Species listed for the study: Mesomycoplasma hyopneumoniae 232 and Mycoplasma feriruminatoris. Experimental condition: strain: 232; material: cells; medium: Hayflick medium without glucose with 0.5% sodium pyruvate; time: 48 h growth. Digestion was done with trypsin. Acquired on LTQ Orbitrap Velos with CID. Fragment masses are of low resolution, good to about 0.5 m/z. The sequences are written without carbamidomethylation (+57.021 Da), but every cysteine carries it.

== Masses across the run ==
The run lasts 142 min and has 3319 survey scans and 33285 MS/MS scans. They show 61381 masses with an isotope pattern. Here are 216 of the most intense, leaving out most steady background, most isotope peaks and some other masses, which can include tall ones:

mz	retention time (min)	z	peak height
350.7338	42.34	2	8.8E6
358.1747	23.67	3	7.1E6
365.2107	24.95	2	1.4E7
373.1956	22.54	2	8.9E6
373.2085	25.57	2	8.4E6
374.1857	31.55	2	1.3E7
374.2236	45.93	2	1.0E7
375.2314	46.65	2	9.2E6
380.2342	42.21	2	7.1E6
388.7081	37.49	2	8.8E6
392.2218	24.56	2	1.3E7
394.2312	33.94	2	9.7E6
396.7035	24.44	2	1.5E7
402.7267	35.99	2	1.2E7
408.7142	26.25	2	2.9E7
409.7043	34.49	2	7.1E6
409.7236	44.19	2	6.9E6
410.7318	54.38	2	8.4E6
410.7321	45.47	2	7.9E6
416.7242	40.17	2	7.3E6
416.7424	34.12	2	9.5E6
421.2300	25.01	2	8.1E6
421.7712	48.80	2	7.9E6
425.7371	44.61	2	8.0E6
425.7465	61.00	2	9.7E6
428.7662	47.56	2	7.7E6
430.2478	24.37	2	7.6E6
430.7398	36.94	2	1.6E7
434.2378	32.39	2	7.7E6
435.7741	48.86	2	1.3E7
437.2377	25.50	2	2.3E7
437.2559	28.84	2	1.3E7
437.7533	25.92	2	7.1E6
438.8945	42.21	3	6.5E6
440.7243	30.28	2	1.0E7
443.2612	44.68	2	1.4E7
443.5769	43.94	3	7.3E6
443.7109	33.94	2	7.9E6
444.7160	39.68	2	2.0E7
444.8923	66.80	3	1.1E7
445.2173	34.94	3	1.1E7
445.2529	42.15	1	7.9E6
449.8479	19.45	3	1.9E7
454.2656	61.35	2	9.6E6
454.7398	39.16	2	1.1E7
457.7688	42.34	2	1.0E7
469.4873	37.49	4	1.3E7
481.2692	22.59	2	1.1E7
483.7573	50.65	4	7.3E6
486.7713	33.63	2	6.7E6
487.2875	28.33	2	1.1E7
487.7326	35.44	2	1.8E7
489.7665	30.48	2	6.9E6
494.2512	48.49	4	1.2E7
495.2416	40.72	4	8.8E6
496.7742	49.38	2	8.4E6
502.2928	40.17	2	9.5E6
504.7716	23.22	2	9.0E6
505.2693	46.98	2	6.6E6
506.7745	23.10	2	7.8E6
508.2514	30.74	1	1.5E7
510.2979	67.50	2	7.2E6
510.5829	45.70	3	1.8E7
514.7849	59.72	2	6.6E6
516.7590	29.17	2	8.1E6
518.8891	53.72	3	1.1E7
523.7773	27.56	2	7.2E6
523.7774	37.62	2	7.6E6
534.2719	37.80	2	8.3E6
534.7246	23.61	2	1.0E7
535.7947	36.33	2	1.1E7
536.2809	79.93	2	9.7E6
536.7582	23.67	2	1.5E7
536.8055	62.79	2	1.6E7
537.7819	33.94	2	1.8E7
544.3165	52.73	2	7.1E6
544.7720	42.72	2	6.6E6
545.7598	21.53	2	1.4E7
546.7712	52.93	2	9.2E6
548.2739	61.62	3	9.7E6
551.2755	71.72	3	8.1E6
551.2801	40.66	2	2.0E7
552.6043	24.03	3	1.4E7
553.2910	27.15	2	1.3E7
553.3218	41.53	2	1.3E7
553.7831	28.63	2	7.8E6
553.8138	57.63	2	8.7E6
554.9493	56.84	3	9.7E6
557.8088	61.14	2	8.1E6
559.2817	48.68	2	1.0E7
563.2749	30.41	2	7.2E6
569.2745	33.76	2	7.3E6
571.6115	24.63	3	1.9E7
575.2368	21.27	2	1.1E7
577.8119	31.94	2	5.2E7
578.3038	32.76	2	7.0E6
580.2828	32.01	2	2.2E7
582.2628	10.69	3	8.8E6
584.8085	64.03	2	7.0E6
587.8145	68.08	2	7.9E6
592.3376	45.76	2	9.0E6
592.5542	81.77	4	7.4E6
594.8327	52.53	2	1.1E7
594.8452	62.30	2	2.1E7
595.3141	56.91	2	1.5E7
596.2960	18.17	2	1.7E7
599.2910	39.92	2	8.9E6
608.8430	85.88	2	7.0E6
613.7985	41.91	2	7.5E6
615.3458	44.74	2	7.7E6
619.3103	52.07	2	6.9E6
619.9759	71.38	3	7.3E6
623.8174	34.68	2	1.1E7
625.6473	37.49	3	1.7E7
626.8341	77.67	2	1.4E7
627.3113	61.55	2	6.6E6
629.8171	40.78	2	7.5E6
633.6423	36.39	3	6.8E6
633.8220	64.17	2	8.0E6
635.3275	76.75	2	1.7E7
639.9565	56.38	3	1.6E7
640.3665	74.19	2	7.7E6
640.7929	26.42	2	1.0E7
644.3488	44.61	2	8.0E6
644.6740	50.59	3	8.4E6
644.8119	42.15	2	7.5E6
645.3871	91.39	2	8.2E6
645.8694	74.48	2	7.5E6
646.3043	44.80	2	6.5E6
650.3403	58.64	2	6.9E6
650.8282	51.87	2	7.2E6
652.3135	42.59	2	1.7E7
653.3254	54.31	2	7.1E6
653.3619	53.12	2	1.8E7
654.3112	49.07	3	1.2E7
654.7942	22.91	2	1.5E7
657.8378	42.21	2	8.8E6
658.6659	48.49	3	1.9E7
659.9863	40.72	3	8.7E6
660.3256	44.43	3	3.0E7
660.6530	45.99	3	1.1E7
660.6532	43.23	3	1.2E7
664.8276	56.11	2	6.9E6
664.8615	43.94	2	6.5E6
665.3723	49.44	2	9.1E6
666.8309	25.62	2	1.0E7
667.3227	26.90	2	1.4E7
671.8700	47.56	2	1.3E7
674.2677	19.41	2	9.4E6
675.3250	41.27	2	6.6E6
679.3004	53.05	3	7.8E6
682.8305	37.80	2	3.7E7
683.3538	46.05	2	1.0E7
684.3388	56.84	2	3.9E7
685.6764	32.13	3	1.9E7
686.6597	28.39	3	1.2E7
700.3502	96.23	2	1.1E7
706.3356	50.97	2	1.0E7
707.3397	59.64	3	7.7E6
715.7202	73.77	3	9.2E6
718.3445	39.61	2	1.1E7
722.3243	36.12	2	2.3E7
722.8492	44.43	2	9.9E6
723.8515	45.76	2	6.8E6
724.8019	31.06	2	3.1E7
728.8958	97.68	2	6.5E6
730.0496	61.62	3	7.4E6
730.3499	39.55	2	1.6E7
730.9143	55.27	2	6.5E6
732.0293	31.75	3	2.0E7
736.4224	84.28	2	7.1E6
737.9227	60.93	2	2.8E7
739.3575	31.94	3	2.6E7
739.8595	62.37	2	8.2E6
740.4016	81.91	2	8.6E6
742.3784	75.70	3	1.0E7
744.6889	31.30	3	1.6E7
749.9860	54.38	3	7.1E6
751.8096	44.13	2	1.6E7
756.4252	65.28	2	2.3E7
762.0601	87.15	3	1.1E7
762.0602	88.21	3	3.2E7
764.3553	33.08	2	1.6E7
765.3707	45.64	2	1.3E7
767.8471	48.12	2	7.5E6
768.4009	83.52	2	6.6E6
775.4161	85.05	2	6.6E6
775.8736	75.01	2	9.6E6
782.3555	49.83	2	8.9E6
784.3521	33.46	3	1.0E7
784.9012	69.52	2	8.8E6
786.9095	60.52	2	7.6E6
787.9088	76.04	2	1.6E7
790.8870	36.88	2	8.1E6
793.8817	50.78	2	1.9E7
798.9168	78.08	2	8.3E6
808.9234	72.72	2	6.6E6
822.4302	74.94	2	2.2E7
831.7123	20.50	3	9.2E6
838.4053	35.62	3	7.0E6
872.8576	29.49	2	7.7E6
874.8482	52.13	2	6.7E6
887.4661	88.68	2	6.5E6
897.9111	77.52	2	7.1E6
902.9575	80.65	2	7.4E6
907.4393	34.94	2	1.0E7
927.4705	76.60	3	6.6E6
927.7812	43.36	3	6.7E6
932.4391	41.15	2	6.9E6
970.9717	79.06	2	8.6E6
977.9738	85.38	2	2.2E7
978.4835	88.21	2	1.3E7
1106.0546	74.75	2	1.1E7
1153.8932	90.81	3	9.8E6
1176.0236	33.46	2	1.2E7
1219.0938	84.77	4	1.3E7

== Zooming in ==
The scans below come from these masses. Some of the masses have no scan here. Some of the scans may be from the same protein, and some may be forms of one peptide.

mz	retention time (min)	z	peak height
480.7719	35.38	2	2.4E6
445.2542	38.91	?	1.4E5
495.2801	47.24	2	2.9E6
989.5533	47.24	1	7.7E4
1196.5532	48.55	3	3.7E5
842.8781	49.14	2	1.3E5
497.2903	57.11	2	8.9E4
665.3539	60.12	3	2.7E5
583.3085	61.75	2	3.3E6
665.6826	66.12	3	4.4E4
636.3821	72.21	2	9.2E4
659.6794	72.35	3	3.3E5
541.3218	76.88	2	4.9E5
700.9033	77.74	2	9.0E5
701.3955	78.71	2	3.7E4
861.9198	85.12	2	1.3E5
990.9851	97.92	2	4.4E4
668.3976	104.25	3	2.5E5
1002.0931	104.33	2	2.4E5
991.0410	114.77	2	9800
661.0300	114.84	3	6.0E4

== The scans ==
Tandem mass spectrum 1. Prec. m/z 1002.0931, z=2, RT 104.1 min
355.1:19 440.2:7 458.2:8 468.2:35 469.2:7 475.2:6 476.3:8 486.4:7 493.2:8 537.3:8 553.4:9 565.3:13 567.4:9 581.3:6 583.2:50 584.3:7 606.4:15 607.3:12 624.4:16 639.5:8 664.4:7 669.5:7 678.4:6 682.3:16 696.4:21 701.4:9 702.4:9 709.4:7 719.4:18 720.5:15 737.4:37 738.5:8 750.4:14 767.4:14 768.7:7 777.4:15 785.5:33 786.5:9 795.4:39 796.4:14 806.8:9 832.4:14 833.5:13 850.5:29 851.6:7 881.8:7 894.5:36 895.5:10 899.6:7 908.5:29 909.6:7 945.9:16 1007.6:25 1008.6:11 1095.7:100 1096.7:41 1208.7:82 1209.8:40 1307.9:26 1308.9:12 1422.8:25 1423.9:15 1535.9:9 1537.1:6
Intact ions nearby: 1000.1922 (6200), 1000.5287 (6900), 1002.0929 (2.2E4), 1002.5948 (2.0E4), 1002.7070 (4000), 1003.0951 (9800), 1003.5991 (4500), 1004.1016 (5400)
Top candidate: IPQELDVLVPNPTTILIK
ID confidence: 99%
Runners-up: n/a
Annotation: 486.4 is y4, 785.5 is y7, 899.6 is y8, 1095.7 is y10, 1208.7 is y11, 1307.9 is y12, 1422.8 is y13, 1535.9 is y14, 768.7 is y14++, 945.9 is y17++, 468.2 is b4, 581.3 is b5, 696.4 is b6, 795.4 is b7, 908.5 is b8, 1007.6 is b9, 678.4 is b6-H2O, 777.4 is b7-H2O, 440.2 is a4, 553.4 is a5, 767.4 is a7, 469.2 is b4 isotope, 786.5 is y7 isotope, 796.4 is b7 isotope, 909.6 is b8 isotope, 1008.6 is b9 isotope, 1096.7 is y10 isotope, 1209.8 is y11 isotope, 1308.9 is y12 isotope, 1423.9 is y13 isotope, 1537.1 is y14 isotope

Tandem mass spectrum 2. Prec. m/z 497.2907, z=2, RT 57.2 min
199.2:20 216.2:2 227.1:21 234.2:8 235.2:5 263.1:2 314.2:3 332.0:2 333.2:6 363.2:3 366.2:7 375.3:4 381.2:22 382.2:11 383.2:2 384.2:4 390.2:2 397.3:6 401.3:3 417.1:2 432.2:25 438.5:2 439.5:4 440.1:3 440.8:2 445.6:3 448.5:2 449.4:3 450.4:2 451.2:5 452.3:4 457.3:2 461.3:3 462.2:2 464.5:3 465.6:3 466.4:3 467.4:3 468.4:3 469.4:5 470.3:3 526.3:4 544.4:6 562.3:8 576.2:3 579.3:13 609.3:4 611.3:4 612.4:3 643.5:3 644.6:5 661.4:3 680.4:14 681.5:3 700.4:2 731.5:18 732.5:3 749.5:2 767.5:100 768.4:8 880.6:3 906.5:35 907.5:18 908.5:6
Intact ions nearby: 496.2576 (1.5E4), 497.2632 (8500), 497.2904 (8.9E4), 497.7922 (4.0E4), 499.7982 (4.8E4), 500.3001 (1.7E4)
Top candidate: IISTFVTGR
ID confidence: 99%
Runners-up: n/a
Annotation: 333.2 is y3, 432.2 is y4, 579.3 is y5, 680.4 is y6, 767.5 is y7, 880.6 is y8, 227.1 is b2, 314.2 is b3, 562.3 is b5, 661.4 is b6, 749.5 is y7-H2O, 397.3 is b4-H2O, 544.4 is b5-H2O, 199.2 is a2, 681.5 is y6 isotope, 768.4 is y7 isotope

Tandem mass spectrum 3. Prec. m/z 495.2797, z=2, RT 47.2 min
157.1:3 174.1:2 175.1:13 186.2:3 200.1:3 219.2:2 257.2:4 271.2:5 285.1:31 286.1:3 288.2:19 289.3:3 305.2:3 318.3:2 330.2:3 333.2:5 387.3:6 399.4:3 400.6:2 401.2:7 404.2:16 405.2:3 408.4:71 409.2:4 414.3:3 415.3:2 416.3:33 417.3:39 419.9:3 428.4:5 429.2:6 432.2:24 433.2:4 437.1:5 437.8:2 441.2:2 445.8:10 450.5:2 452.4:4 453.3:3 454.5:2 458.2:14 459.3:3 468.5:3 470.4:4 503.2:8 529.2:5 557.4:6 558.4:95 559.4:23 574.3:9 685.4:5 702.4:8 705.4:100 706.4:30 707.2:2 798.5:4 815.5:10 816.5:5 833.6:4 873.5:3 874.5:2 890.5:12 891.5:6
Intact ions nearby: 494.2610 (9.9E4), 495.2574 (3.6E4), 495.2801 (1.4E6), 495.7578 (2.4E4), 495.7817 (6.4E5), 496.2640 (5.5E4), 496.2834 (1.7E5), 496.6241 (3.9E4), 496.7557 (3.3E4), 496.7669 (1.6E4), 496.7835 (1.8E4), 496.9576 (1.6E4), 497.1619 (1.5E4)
Top candidate: VGQFAAQIR
ID confidence: 99%
Runners-up: n/a
Annotation: 175.1 is y1, 288.2 is y2, 416.3 is y3, 558.4 is y5, 705.4 is y6, 833.6 is y7, 417.3 is y7++, 890.5 is y8, 445.8 is y8++, 285.1 is b3, 432.2 is b4, 503.2 is b5, 574.3 is b6, 702.4 is b7, 815.5 is b8, 271.2 is y2-NH3, 873.5 is y8-NH3, 414.3 is b4-H2O, 557.4 is b6-NH3, 685.4 is b7-NH3, 798.5 is b8-NH3, 257.2 is a3, 404.2 is a4, 433.2 is b4 isotope, 559.4 is y5 isotope, 706.4 is y6 isotope, 874.5 is y8-NH3 isotope, 891.5 is y8 isotope

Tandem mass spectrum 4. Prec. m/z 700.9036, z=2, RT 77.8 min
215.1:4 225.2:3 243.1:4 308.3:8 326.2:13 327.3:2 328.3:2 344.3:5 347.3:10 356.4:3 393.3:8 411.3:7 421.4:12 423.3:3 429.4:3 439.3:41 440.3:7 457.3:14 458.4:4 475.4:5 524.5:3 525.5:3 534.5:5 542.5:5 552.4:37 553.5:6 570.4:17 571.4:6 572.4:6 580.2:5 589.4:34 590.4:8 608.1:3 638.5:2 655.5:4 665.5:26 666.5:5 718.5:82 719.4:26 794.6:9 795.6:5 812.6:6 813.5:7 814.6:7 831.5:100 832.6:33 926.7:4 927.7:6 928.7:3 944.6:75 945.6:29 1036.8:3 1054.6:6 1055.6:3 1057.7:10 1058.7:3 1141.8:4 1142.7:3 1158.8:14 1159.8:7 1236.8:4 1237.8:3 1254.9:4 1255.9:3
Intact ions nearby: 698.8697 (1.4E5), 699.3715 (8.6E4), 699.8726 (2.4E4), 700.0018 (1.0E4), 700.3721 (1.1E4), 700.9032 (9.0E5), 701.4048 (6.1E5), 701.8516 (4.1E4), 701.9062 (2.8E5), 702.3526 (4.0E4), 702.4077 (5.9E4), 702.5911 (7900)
Top candidate: EITILLENQSLK
ID confidence: 99%
Runners-up: n/a
Annotation: 347.3 is y3, 475.4 is y4, 589.4 is y5, 718.5 is y6, 831.5 is y7, 944.6 is y8, 1057.7 is y9, 1158.8 is y10, 243.1 is b2, 344.3 is b3, 457.3 is b4, 570.4 is b5, 812.6 is b7, 1054.6 is b9, 813.5 is y7-H2O, 225.2 is b2-H2O, 326.2 is b3-H2O, 439.3 is b4-H2O, 552.4 is b5-H2O, 665.5 is b6-H2O, 794.6 is b7-H2O, 1036.8 is b9-H2O, 1236.8 is b11-H2O, 215.1 is a2, 429.4 is a4, 542.5 is a5, 553.5 is b5-H2O isotope, 590.4 is y5 isotope, 666.5 is b6-H2O isotope, 719.4 is y6 isotope, 795.6 is b7-H2O isotope, 832.6 is y7 isotope, 945.6 is y8 isotope, 1055.6 is b9 isotope, 1058.7 is y9 isotope, 1159.8 is y10 isotope

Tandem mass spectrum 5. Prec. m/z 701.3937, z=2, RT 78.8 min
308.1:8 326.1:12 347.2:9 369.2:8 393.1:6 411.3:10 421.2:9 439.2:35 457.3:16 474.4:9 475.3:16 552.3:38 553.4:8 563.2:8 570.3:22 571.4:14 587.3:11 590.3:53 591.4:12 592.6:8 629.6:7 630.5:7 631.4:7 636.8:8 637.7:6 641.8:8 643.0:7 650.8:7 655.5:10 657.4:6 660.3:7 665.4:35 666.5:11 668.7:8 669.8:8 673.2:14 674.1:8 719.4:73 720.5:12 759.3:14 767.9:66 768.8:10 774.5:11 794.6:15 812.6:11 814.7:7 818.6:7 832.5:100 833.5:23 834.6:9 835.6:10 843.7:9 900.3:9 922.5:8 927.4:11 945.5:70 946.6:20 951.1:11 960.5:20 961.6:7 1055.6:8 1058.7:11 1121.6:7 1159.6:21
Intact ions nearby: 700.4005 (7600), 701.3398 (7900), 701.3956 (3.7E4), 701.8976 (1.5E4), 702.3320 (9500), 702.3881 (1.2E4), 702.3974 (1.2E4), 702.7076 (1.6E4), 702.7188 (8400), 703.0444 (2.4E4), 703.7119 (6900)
Relative to scan 4, the neutral mass is about 0.98 Da heavier. Recurring here: scan 4's b4, b5, b7, y3 and y4.
Top candidate: EITILLEN[+0.9840]QSLK
ID confidence: 98%
Runners-up: n/a
Annotation: 347.2 is y3, 475.3 is y4, 590.3 is y5, 719.4 is y6, 832.5 is y7, 945.5 is y8, 1058.7 is y9, 1159.6 is y10, 457.3 is b4, 570.3 is b5, 812.6 is b7, 1055.6 is b9, 326.1 is b3-H2O, 439.2 is b4-H2O, 552.3 is b5-H2O, 665.4 is b6-H2O, 553.4 is b5-H2O isotope, 591.4 is y5 isotope, 666.5 is b6-H2O isotope, 720.5 is y6 isotope, 833.5 is y7 isotope, 946.6 is y8 isotope

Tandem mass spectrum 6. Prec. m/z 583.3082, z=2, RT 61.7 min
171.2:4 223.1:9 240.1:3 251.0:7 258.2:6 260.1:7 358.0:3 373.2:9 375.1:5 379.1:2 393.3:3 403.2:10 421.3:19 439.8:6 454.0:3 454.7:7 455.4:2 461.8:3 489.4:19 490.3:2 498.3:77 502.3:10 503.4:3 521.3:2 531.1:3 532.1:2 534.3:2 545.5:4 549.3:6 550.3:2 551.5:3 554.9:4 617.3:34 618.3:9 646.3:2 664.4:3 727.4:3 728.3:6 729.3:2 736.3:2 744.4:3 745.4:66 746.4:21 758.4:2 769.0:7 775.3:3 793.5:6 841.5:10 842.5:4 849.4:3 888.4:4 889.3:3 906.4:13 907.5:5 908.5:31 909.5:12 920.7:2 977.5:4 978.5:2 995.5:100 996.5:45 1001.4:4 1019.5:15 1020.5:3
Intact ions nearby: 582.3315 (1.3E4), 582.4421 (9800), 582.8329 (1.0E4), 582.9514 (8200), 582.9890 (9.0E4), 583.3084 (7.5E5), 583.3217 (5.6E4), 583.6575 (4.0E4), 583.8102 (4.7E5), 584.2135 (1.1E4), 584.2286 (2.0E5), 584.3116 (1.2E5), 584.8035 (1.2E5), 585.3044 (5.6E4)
Top candidate: GISYQDEILK
ID confidence: 99%
Runners-up: n/a
Annotation: 260.1 is y2, 502.3 is y4, 617.3 is y5, 745.4 is y6, 908.5 is y7, 454.7 is y7++, 995.5 is y8, 498.3 is y8++, 554.9 is y9++, 171.2 is b2, 258.2 is b3, 421.3 is b4, 549.3 is b5, 664.4 is b6, 793.5 is b7, 906.4 is b8, 1019.5 is b9, 727.4 is y6-H2O, 728.3 is y6-NH3, 977.5 is y8-H2O, 489.4 is y8-H2O++, 240.1 is b3-H2O, 403.2 is b4-H2O, 646.3 is b6-H2O, 775.3 is b7-H2O, 888.4 is b8-H2O, 1001.4 is b9-H2O, 393.3 is a4, 373.2 is y3 or y6++, 503.4 is y4 isotope, 550.3 is b5 isotope, 618.3 is y5 isotope, 729.3 is y6-NH3 isotope, 746.4 is y6 isotope, 907.5 is b8 isotope, 909.5 is y7 isotope, 996.5 is y8 isotope, 1020.5 is b9 isotope

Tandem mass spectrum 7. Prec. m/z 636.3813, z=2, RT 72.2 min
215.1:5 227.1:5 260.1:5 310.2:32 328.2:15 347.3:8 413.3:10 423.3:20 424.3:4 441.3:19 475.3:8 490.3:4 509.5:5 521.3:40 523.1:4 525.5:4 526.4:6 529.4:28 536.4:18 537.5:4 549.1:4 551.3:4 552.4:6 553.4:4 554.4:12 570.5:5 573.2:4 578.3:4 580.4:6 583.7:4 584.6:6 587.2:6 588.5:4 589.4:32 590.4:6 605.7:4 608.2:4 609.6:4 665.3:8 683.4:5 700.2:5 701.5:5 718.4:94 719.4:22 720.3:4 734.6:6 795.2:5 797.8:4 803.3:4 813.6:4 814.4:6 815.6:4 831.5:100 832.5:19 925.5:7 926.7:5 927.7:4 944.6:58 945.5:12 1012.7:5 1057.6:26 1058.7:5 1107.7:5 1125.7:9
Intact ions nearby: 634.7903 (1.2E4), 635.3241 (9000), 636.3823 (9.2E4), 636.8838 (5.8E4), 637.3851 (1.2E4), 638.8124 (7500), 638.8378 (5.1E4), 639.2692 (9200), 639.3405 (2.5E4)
Against scan 4, this peptide measures about 129.04 Da lighter. Recurring here: scan 4's y3, y4, y5, y6, y7, y8 and y9. Shifted by that mass: scan 4's b3 to 215.1 (b2 here), b4 to 328.2 (b3 here), b5 to 441.3 (b4 here), b7 to 683.4 (b6 here), b9 to 925.5 (b8 here).
Top candidate: ITILLENQSLK
ID confidence: 99%
Runners-up: n/a
Annotation: 260.1 is y2, 347.3 is y3, 475.3 is y4, 589.4 is y5, 718.4 is y6, 831.5 is y7, 944.6 is y8, 1057.6 is y9, 529.4 is y9++, 215.1 is b2, 328.2 is b3, 441.3 is b4, 554.4 is b5, 683.4 is b6, 925.5 is b8, 1012.7 is b9, 1125.7 is b10, 813.6 is y7-H2O, 814.4 is y7-NH3, 310.2 is b3-H2O, 423.3 is b4-H2O, 536.4 is b5-H2O, 1107.7 is b10-H2O, 413.3 is a4, 526.4 is a5, 537.5 is b5-H2O isotope, 590.4 is y5 isotope, 719.4 is y6 isotope, 815.6 is y7-NH3 isotope, 832.5 is y7 isotope, 945.5 is y8 isotope, 1058.7 is y9 isotope

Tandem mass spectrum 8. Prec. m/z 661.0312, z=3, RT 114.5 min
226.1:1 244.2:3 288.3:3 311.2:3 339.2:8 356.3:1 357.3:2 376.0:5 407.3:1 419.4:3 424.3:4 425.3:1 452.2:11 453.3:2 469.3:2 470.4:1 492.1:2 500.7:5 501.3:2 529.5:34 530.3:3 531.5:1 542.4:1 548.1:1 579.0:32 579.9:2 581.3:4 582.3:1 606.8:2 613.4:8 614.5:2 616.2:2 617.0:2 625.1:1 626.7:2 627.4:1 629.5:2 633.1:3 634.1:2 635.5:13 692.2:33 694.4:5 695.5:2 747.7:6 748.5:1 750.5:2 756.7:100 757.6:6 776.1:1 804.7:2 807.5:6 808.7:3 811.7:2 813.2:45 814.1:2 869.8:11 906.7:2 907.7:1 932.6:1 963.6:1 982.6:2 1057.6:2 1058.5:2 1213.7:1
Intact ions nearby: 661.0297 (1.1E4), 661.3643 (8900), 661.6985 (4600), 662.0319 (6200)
Top candidate: ENLIELLVGYSHPVEIR
ID confidence: 99%
Runners-up: n/a
Annotation: 288.3 is y2, 613.4 is y5, 750.5 is y6, 376.0 is y6++, 419.4 is y7++, 500.7 is y8++, 1057.6 is y9, 529.5 is y9++, 579.0 is y10++, 635.5 is y11++, 424.3 is y11+++, 692.2 is y12++, 756.7 is y13++, 813.2 is y14++, 869.8 is y15++, 244.2 is b2, 357.3 is b3, 339.2 is b3-H2O, 452.2 is b4-H2O, 581.3 is b5-H2O, 694.4 is b6-H2O, 807.5 is b7-H2O, 453.3 is b4-H2O isotope, 582.3 is b5-H2O isotope, 614.5 is y5 isotope, 695.5 is b6-H2O isotope, 808.7 is b7-H2O isotope, 1058.5 is y9 isotope

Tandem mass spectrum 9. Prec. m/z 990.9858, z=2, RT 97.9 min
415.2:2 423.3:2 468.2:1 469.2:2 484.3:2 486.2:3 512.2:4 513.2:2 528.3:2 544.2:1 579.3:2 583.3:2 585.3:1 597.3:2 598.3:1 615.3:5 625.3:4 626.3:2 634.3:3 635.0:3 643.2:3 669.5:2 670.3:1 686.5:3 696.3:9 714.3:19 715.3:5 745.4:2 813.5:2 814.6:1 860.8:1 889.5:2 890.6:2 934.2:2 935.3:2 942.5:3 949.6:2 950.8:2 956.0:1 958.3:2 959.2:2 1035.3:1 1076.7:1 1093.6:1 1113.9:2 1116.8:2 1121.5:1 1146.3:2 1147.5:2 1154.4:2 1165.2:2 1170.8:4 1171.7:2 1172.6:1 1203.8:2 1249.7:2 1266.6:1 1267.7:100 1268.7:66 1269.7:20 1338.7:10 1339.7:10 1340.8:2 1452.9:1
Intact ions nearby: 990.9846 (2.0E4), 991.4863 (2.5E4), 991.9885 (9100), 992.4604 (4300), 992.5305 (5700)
Top candidate: EVADDLAPPMESFGVYLK
ID confidence: 90%
Runners-up: n/a
Annotation: 423.3 is y3, 813.5 is y7, 942.5 is y8, 1170.8 is y10, 1267.7 is y11, 634.3 is y11++, 1338.7 is y12, 643.2 is b6, 714.3 is b7, 512.2 is b5-H2O, 625.3 is b6-H2O, 696.3 is b7-H2O, 615.3 is a6, 686.5 is a7, 513.2 is b5-H2O isotope, 626.3 is b6-H2O isotope, 715.3 is b7 isotope, 814.6 is y7 isotope, 1171.7 is y10 isotope, 1268.7 is y11 isotope, 1339.7 is y12 isotope

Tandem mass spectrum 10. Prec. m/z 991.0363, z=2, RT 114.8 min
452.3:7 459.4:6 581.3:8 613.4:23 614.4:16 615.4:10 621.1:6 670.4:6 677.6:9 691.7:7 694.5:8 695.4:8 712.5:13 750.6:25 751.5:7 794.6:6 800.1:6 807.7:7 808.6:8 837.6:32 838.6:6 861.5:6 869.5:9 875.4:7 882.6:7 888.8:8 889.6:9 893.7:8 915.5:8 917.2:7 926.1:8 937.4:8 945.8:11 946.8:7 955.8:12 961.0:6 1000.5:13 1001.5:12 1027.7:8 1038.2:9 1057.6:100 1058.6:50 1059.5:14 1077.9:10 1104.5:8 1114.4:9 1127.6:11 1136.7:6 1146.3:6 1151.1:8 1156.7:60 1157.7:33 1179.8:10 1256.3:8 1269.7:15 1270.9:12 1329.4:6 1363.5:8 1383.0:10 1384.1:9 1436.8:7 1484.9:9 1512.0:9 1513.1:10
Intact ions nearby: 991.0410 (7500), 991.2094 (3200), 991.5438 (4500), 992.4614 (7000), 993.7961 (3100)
The same neutral mass as scan 8, at another charge and at about the same time. The peaks in common include scan 8's y5, y6, y9 and y15++.
Top candidate: ENLIELLVGYSHPVEIR
ID confidence: 90%
Runners-up: n/a
Annotation: 613.4 is y5, 750.6 is y6, 837.6 is y7, 1000.5 is y8, 1057.6 is y9, 1156.7 is y10, 1269.7 is y11, 1383.0 is y12, 1512.0 is y13, 869.5 is y15++, 712.5 is b6, 452.3 is b4-H2O, 581.3 is b5-H2O, 694.5 is b6-H2O, 807.7 is b7-H2O, 808.6 is b7-NH3, 1127.6 is b10-NH3, 751.5 is y6 isotope, 838.6 is y7 isotope, 1058.6 is y9 isotope, 1157.7 is y10 isotope, 1270.9 is y11 isotope, 1384.1 is y12 isotope

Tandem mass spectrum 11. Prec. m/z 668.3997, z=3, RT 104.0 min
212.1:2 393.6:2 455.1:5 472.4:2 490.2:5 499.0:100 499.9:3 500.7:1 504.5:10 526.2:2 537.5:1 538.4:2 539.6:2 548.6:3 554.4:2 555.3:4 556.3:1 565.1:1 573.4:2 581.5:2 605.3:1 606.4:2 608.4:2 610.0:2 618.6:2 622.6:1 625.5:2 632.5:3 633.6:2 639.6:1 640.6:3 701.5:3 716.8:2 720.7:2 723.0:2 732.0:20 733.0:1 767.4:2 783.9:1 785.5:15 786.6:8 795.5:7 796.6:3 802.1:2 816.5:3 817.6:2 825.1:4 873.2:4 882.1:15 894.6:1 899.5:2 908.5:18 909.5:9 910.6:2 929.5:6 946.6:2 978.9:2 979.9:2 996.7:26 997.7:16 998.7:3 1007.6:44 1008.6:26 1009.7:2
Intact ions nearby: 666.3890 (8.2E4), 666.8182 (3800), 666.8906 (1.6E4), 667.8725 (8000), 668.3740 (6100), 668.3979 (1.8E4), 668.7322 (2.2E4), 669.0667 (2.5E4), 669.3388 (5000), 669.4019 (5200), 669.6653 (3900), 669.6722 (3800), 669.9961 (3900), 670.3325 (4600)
The same neutral mass as scan 1, at another charge and at about the same time. The peaks in common include that scan's b7, b8, b9 and y7.
Top candidate: IPQELDVLVPNPTTILIK
ID confidence: 90%
Runners-up: n/a
Annotation: 785.5 is y7, 996.7 is y9, 499.0 is y9++, 548.6 is y10++, 795.5 is b7, 908.5 is b8, 1007.6 is b9, 504.5 is b9++, 786.6 is y7 isotope, 796.6 is b7 isotope, 909.5 is b8 isotope, 997.7 is y9 isotope, 1008.6 is b9 isotope

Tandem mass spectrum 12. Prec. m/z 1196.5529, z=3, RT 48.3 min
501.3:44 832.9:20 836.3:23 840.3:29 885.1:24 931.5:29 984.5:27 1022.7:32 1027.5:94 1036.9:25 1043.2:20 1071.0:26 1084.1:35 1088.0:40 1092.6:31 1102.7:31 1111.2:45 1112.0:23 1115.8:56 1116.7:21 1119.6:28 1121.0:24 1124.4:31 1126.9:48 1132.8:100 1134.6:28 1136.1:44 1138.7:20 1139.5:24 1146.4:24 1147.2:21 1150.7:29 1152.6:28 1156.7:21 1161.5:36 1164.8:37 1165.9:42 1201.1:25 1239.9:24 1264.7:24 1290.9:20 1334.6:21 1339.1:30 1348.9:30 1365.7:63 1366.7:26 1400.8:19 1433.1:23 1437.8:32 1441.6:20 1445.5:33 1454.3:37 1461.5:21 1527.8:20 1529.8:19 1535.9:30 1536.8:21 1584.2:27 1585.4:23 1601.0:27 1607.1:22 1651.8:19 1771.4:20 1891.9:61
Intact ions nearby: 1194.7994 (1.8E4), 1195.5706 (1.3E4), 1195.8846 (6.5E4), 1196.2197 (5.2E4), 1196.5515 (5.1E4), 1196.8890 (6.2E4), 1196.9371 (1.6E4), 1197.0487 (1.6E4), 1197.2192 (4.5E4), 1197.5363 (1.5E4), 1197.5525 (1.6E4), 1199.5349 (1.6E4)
Top candidate: no peptide assigned

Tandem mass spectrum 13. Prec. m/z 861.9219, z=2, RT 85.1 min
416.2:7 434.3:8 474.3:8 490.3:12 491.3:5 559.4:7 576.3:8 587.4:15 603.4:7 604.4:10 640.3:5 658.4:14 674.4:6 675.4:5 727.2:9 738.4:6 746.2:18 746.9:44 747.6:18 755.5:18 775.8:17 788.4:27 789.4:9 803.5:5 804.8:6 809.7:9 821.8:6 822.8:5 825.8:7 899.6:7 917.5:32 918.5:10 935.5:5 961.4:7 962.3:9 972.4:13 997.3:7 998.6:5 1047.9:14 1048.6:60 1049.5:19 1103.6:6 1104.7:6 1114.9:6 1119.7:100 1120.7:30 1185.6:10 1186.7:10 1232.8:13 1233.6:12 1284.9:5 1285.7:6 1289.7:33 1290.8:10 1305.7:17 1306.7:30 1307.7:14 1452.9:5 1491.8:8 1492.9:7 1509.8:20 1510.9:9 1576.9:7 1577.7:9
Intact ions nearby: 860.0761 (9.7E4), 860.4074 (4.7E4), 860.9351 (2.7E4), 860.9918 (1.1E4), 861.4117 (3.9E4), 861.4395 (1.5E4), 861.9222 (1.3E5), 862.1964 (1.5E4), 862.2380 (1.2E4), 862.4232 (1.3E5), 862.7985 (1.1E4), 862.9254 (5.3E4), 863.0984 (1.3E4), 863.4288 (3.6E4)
Top candidate: NVGYGIAMENALDEVK
ID confidence: 99%
Runners-up: n/a
Annotation: 490.3 is y4, 603.4 is y5, 674.4 is y6, 917.5 is y8, 1048.6 is y9, 1119.7 is y10, 1232.8 is y11, 1289.7 is y12, 1452.9 is y13, 727.2 is y13++, 1509.8 is y14, 755.5 is y14++, 434.3 is b4, 491.3 is b5, 604.4 is b6, 675.4 is b7, 935.5 is b9, 1576.9 is b15, 899.6 is y8-H2O, 1491.8 is y14-H2O, 416.2 is b4-H2O, 474.3 is b5-NH3, 587.4 is b6-NH3, 658.4 is b7-NH3, 1103.6 is b11-NH3, 576.3 is a6, 788.4 is y7 or b8-H2O, 1290.8 is y12 isotope, 1492.9 is y14-H2O isotope, 1510.9 is y14 isotope, 1577.7 is b15 isotope

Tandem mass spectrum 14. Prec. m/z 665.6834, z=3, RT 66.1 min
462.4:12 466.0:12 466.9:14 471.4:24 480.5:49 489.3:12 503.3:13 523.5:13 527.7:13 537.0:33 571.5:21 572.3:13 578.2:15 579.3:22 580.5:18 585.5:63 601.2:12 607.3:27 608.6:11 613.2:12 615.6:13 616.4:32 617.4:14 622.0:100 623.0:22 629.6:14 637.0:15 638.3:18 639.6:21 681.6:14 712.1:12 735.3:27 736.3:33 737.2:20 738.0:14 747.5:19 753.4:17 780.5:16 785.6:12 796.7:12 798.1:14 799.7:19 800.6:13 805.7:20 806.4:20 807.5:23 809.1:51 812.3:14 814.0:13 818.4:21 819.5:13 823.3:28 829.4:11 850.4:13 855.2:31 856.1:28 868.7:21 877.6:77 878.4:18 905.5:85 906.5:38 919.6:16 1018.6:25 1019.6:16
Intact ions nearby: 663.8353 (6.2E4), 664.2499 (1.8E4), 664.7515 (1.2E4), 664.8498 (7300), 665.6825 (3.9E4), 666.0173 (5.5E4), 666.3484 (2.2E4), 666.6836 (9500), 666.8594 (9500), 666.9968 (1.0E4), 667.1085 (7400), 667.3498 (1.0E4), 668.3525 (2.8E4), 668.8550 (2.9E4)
Top candidate: QLHGTTN[+0.9840]SHLSAMIIGVSK
ID confidence: 95%
Runners-up: n/a
Annotation: 503.3 is y5, 616.4 is y6, 747.5 is y7, 818.4 is y8, 905.5 is y9, 1018.6 is y10, 578.2 is y11++, 622.0 is y12++, 780.5 is y15++, 809.1 is y16++, 877.6 is y17++, 585.5 is y17+++, 638.3 is b6, 753.4 is b7, 489.3 is b9++, 735.3 is b7-H2O, 537.0 is b10-H2O++ or b5, 617.4 is y6 isotope, 819.5 is y8 isotope, 906.5 is y9 isotope, 1019.6 is y10 isotope

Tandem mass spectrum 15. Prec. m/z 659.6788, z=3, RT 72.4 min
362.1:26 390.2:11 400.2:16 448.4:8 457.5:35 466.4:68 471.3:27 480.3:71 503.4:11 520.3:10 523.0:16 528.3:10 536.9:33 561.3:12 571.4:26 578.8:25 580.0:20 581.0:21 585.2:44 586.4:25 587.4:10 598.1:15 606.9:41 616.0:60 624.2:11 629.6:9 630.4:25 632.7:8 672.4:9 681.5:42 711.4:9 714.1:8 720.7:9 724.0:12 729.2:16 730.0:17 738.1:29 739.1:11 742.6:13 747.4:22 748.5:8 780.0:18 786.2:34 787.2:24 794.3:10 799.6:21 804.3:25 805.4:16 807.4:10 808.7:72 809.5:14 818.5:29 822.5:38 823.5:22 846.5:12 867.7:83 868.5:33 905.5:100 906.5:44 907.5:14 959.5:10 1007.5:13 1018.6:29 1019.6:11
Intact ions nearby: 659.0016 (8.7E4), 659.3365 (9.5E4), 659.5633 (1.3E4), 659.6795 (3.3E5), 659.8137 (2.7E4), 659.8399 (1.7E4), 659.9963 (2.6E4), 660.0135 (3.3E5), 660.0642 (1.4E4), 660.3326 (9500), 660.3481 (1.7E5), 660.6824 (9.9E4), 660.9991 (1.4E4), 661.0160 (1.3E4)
Compared with scan 14, the neutral mass is about 18.01 Da lighter. Shared peaks include scan 14's y5, y7, y8, y9, y10, y15++, y16++ and y17+++. Moved by the same mass, divided by the ion's charge: scan 14's b9++ to 480.3.
Top candidate: [-17.0265]-QLHGTTNSHLSAMIIGVSK
ID confidence: 99%
Runners-up: n/a
Annotation: 390.2 is y4, 503.4 is y5, 747.4 is y7, 818.5 is y8, 905.5 is y9, 1018.6 is y10, 578.8 is y11++, 780.0 is y15++, 808.7 is y16++, 585.2 is y17+++, 362.1 is b3, 959.5 is b9, 480.3 is b9++, 536.9 is b10++, 616.0 is b12++, 681.5 is b13++, 738.1 is b14++, 804.3 is b8-H2O, 571.4 is b11-H2O++, 606.9 is b12-H2O++, 672.4 is b13-H2O++, 520.3 is b5 or y15+++, 748.5 is y7 isotope, 906.5 is y9 isotope, 1019.6 is y10 isotope

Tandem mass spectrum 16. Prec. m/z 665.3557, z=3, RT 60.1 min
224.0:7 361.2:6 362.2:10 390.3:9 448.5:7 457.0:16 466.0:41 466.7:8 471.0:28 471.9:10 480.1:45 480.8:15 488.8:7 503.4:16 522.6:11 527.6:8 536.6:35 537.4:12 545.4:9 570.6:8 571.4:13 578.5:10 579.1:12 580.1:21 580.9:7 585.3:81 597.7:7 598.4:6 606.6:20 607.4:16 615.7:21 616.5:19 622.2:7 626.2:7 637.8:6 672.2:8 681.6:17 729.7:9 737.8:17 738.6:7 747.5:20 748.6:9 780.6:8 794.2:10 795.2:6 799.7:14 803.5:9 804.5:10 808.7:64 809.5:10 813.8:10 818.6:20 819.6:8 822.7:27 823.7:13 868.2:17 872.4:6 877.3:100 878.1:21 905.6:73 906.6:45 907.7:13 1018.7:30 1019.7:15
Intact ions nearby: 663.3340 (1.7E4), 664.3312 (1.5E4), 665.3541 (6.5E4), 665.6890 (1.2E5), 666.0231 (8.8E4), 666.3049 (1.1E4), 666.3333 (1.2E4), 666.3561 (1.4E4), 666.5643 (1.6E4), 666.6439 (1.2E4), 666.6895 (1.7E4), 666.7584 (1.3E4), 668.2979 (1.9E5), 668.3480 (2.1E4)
Compared with scan 14, the neutral mass is about 0.98 Da lighter. Recurring here: scan 14's y8, y9, y10, y11++, y12++, y16++, y17++ and y17+++.
Top candidate: QLHGTTNSHLSAMIIGVSK
ID confidence: 99%
Runners-up: n/a
Annotation: 390.3 is y4, 503.4 is y5, 616.5 is y6, 747.5 is y7, 818.6 is y8, 905.6 is y9, 1018.7 is y10, 578.5 is y11++, 622.2 is y12++, 729.7 is y14++, 808.7 is y16++, 877.3 is y17++, 585.3 is y17+++, 488.8 is b9++, 545.4 is b10++, 799.7 is y16-H2O++, 361.2 is b3-H2O, 480.1 is b9-H2O++, 536.6 is b10-H2O++, 822.7 is b16-H2O++, 748.6 is y7 isotope, 819.6 is y8 isotope, 906.6 is y9 isotope, 1019.7 is y10 isotope

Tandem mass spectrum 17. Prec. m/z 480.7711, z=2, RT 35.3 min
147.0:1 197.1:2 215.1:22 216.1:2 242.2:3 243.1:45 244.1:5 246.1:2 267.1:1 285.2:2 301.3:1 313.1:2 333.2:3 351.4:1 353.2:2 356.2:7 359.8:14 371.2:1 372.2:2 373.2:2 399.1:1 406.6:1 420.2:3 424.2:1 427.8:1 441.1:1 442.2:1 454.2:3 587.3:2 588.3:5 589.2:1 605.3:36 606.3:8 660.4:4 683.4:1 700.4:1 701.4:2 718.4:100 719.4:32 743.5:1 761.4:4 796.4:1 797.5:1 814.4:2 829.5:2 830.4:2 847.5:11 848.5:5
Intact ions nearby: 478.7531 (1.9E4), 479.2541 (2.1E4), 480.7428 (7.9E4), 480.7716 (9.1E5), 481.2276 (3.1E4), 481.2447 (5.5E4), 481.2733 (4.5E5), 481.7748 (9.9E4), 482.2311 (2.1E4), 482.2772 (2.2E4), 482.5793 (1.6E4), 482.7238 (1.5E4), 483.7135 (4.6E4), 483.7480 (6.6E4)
Top candidate: IEIQGSSVK
ID confidence: 99%
Runners-up: n/a
Annotation: 333.2 is y3, 420.2 is y4, 605.3 is y6, 718.4 is y7, 359.8 is y7++, 847.5 is y8, 243.1 is b2, 356.2 is b3, 588.3 is y6-NH3, 829.5 is y8-H2O, 215.1 is a2, 589.2 is y6-NH3 isotope, 606.3 is y6 isotope, 719.4 is y7 isotope, 848.5 is y8 isotope

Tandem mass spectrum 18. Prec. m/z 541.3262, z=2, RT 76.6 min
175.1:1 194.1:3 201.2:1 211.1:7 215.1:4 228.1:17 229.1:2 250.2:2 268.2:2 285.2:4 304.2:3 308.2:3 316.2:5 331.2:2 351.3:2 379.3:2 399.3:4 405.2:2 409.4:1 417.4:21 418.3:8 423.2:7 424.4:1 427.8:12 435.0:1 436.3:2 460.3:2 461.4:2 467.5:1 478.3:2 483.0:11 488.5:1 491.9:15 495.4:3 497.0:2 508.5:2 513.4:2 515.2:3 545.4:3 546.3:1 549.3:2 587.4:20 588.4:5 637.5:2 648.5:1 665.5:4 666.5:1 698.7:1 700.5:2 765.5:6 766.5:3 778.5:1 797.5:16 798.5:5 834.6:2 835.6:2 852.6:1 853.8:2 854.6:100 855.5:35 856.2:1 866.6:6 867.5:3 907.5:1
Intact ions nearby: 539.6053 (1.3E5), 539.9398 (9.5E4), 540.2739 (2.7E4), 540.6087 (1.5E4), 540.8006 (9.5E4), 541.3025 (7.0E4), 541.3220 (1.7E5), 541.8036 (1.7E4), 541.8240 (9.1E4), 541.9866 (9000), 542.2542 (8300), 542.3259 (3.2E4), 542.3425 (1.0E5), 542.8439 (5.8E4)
Top candidate: VQGPLGILER
ID confidence: 90%
Runners-up: n/a
Annotation: 304.2 is y2, 417.4 is y3, 587.4 is y5, 797.5 is y7, 854.6 is y8, 427.8 is y8++, 491.9 is y9++, 228.1 is b2, 285.2 is b3, 495.4 is b5, 665.5 is b7, 483.0 is y9-H2O++, 211.1 is b2-NH3, 588.4 is y5 isotope, 666.5 is b7 isotope, 798.5 is y7 isotope, 855.5 is y8 isotope

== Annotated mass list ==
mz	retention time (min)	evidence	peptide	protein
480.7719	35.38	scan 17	IEIQGSSVK	rpl6
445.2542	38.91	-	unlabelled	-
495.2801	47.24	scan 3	VGQFAAQIR	rpl6
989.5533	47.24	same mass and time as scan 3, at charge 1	VGQFAAQIR	rpl6
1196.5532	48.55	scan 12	unlabelled	-
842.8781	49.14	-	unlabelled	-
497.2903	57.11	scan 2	IISTFVTGR	mhp103
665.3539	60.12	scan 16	QLHGTTNSHLSAMIIGVSK	rpl6
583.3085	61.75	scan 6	GISYQDEILK	rpl6
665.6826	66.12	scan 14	QLHGTTN[+0.9840]SHLSAMIIGVSK	rpl6
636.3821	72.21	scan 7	ITILLENQSLK	rpl6
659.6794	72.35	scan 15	[-17.0265]-QLHGTTNSHLSAMIIGVSK	rpl6
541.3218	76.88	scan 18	VQGPLGILER	rpl6
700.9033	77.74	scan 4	EITILLENQSLK	rpl6
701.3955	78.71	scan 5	EITILLEN[+0.9840]QSLK	rpl6
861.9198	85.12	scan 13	NVGYGIAMENALDEVK	mhp103
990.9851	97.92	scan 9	EVADDLAPPMESFGVYLK	mhp103
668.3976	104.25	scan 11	IPQELDVLVPNPTTILIK	rpl6
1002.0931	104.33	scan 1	IPQELDVLVPNPTTILIK	rpl6
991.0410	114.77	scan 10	ENLIELLVGYSHPVEIR	rpl6
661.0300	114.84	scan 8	ENLIELLVGYSHPVEIR	rpl6

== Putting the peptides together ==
- Scans 1, 3, 4, 5, 6, 7, 8, 10, 11, 14, 15, 16, 17 and 18: 9 peptides of 50S ribosomal protein L6 (rpl6, Q601J9, Mesomycoplasma hyopneumoniae). These scans cover residues 17-35, 40-51, 63-81, 100-134, 141-149 and 161-170 of its 179 residues.
- Scans 2, 9 and 13: 3 peptides of Cof-type HAD-IIB family hydrolase (mhp103, Q601U8, Mesomycoplasma hyopneumoniae). These scans cover residues 39-47 and 228-261 of its 269 residues.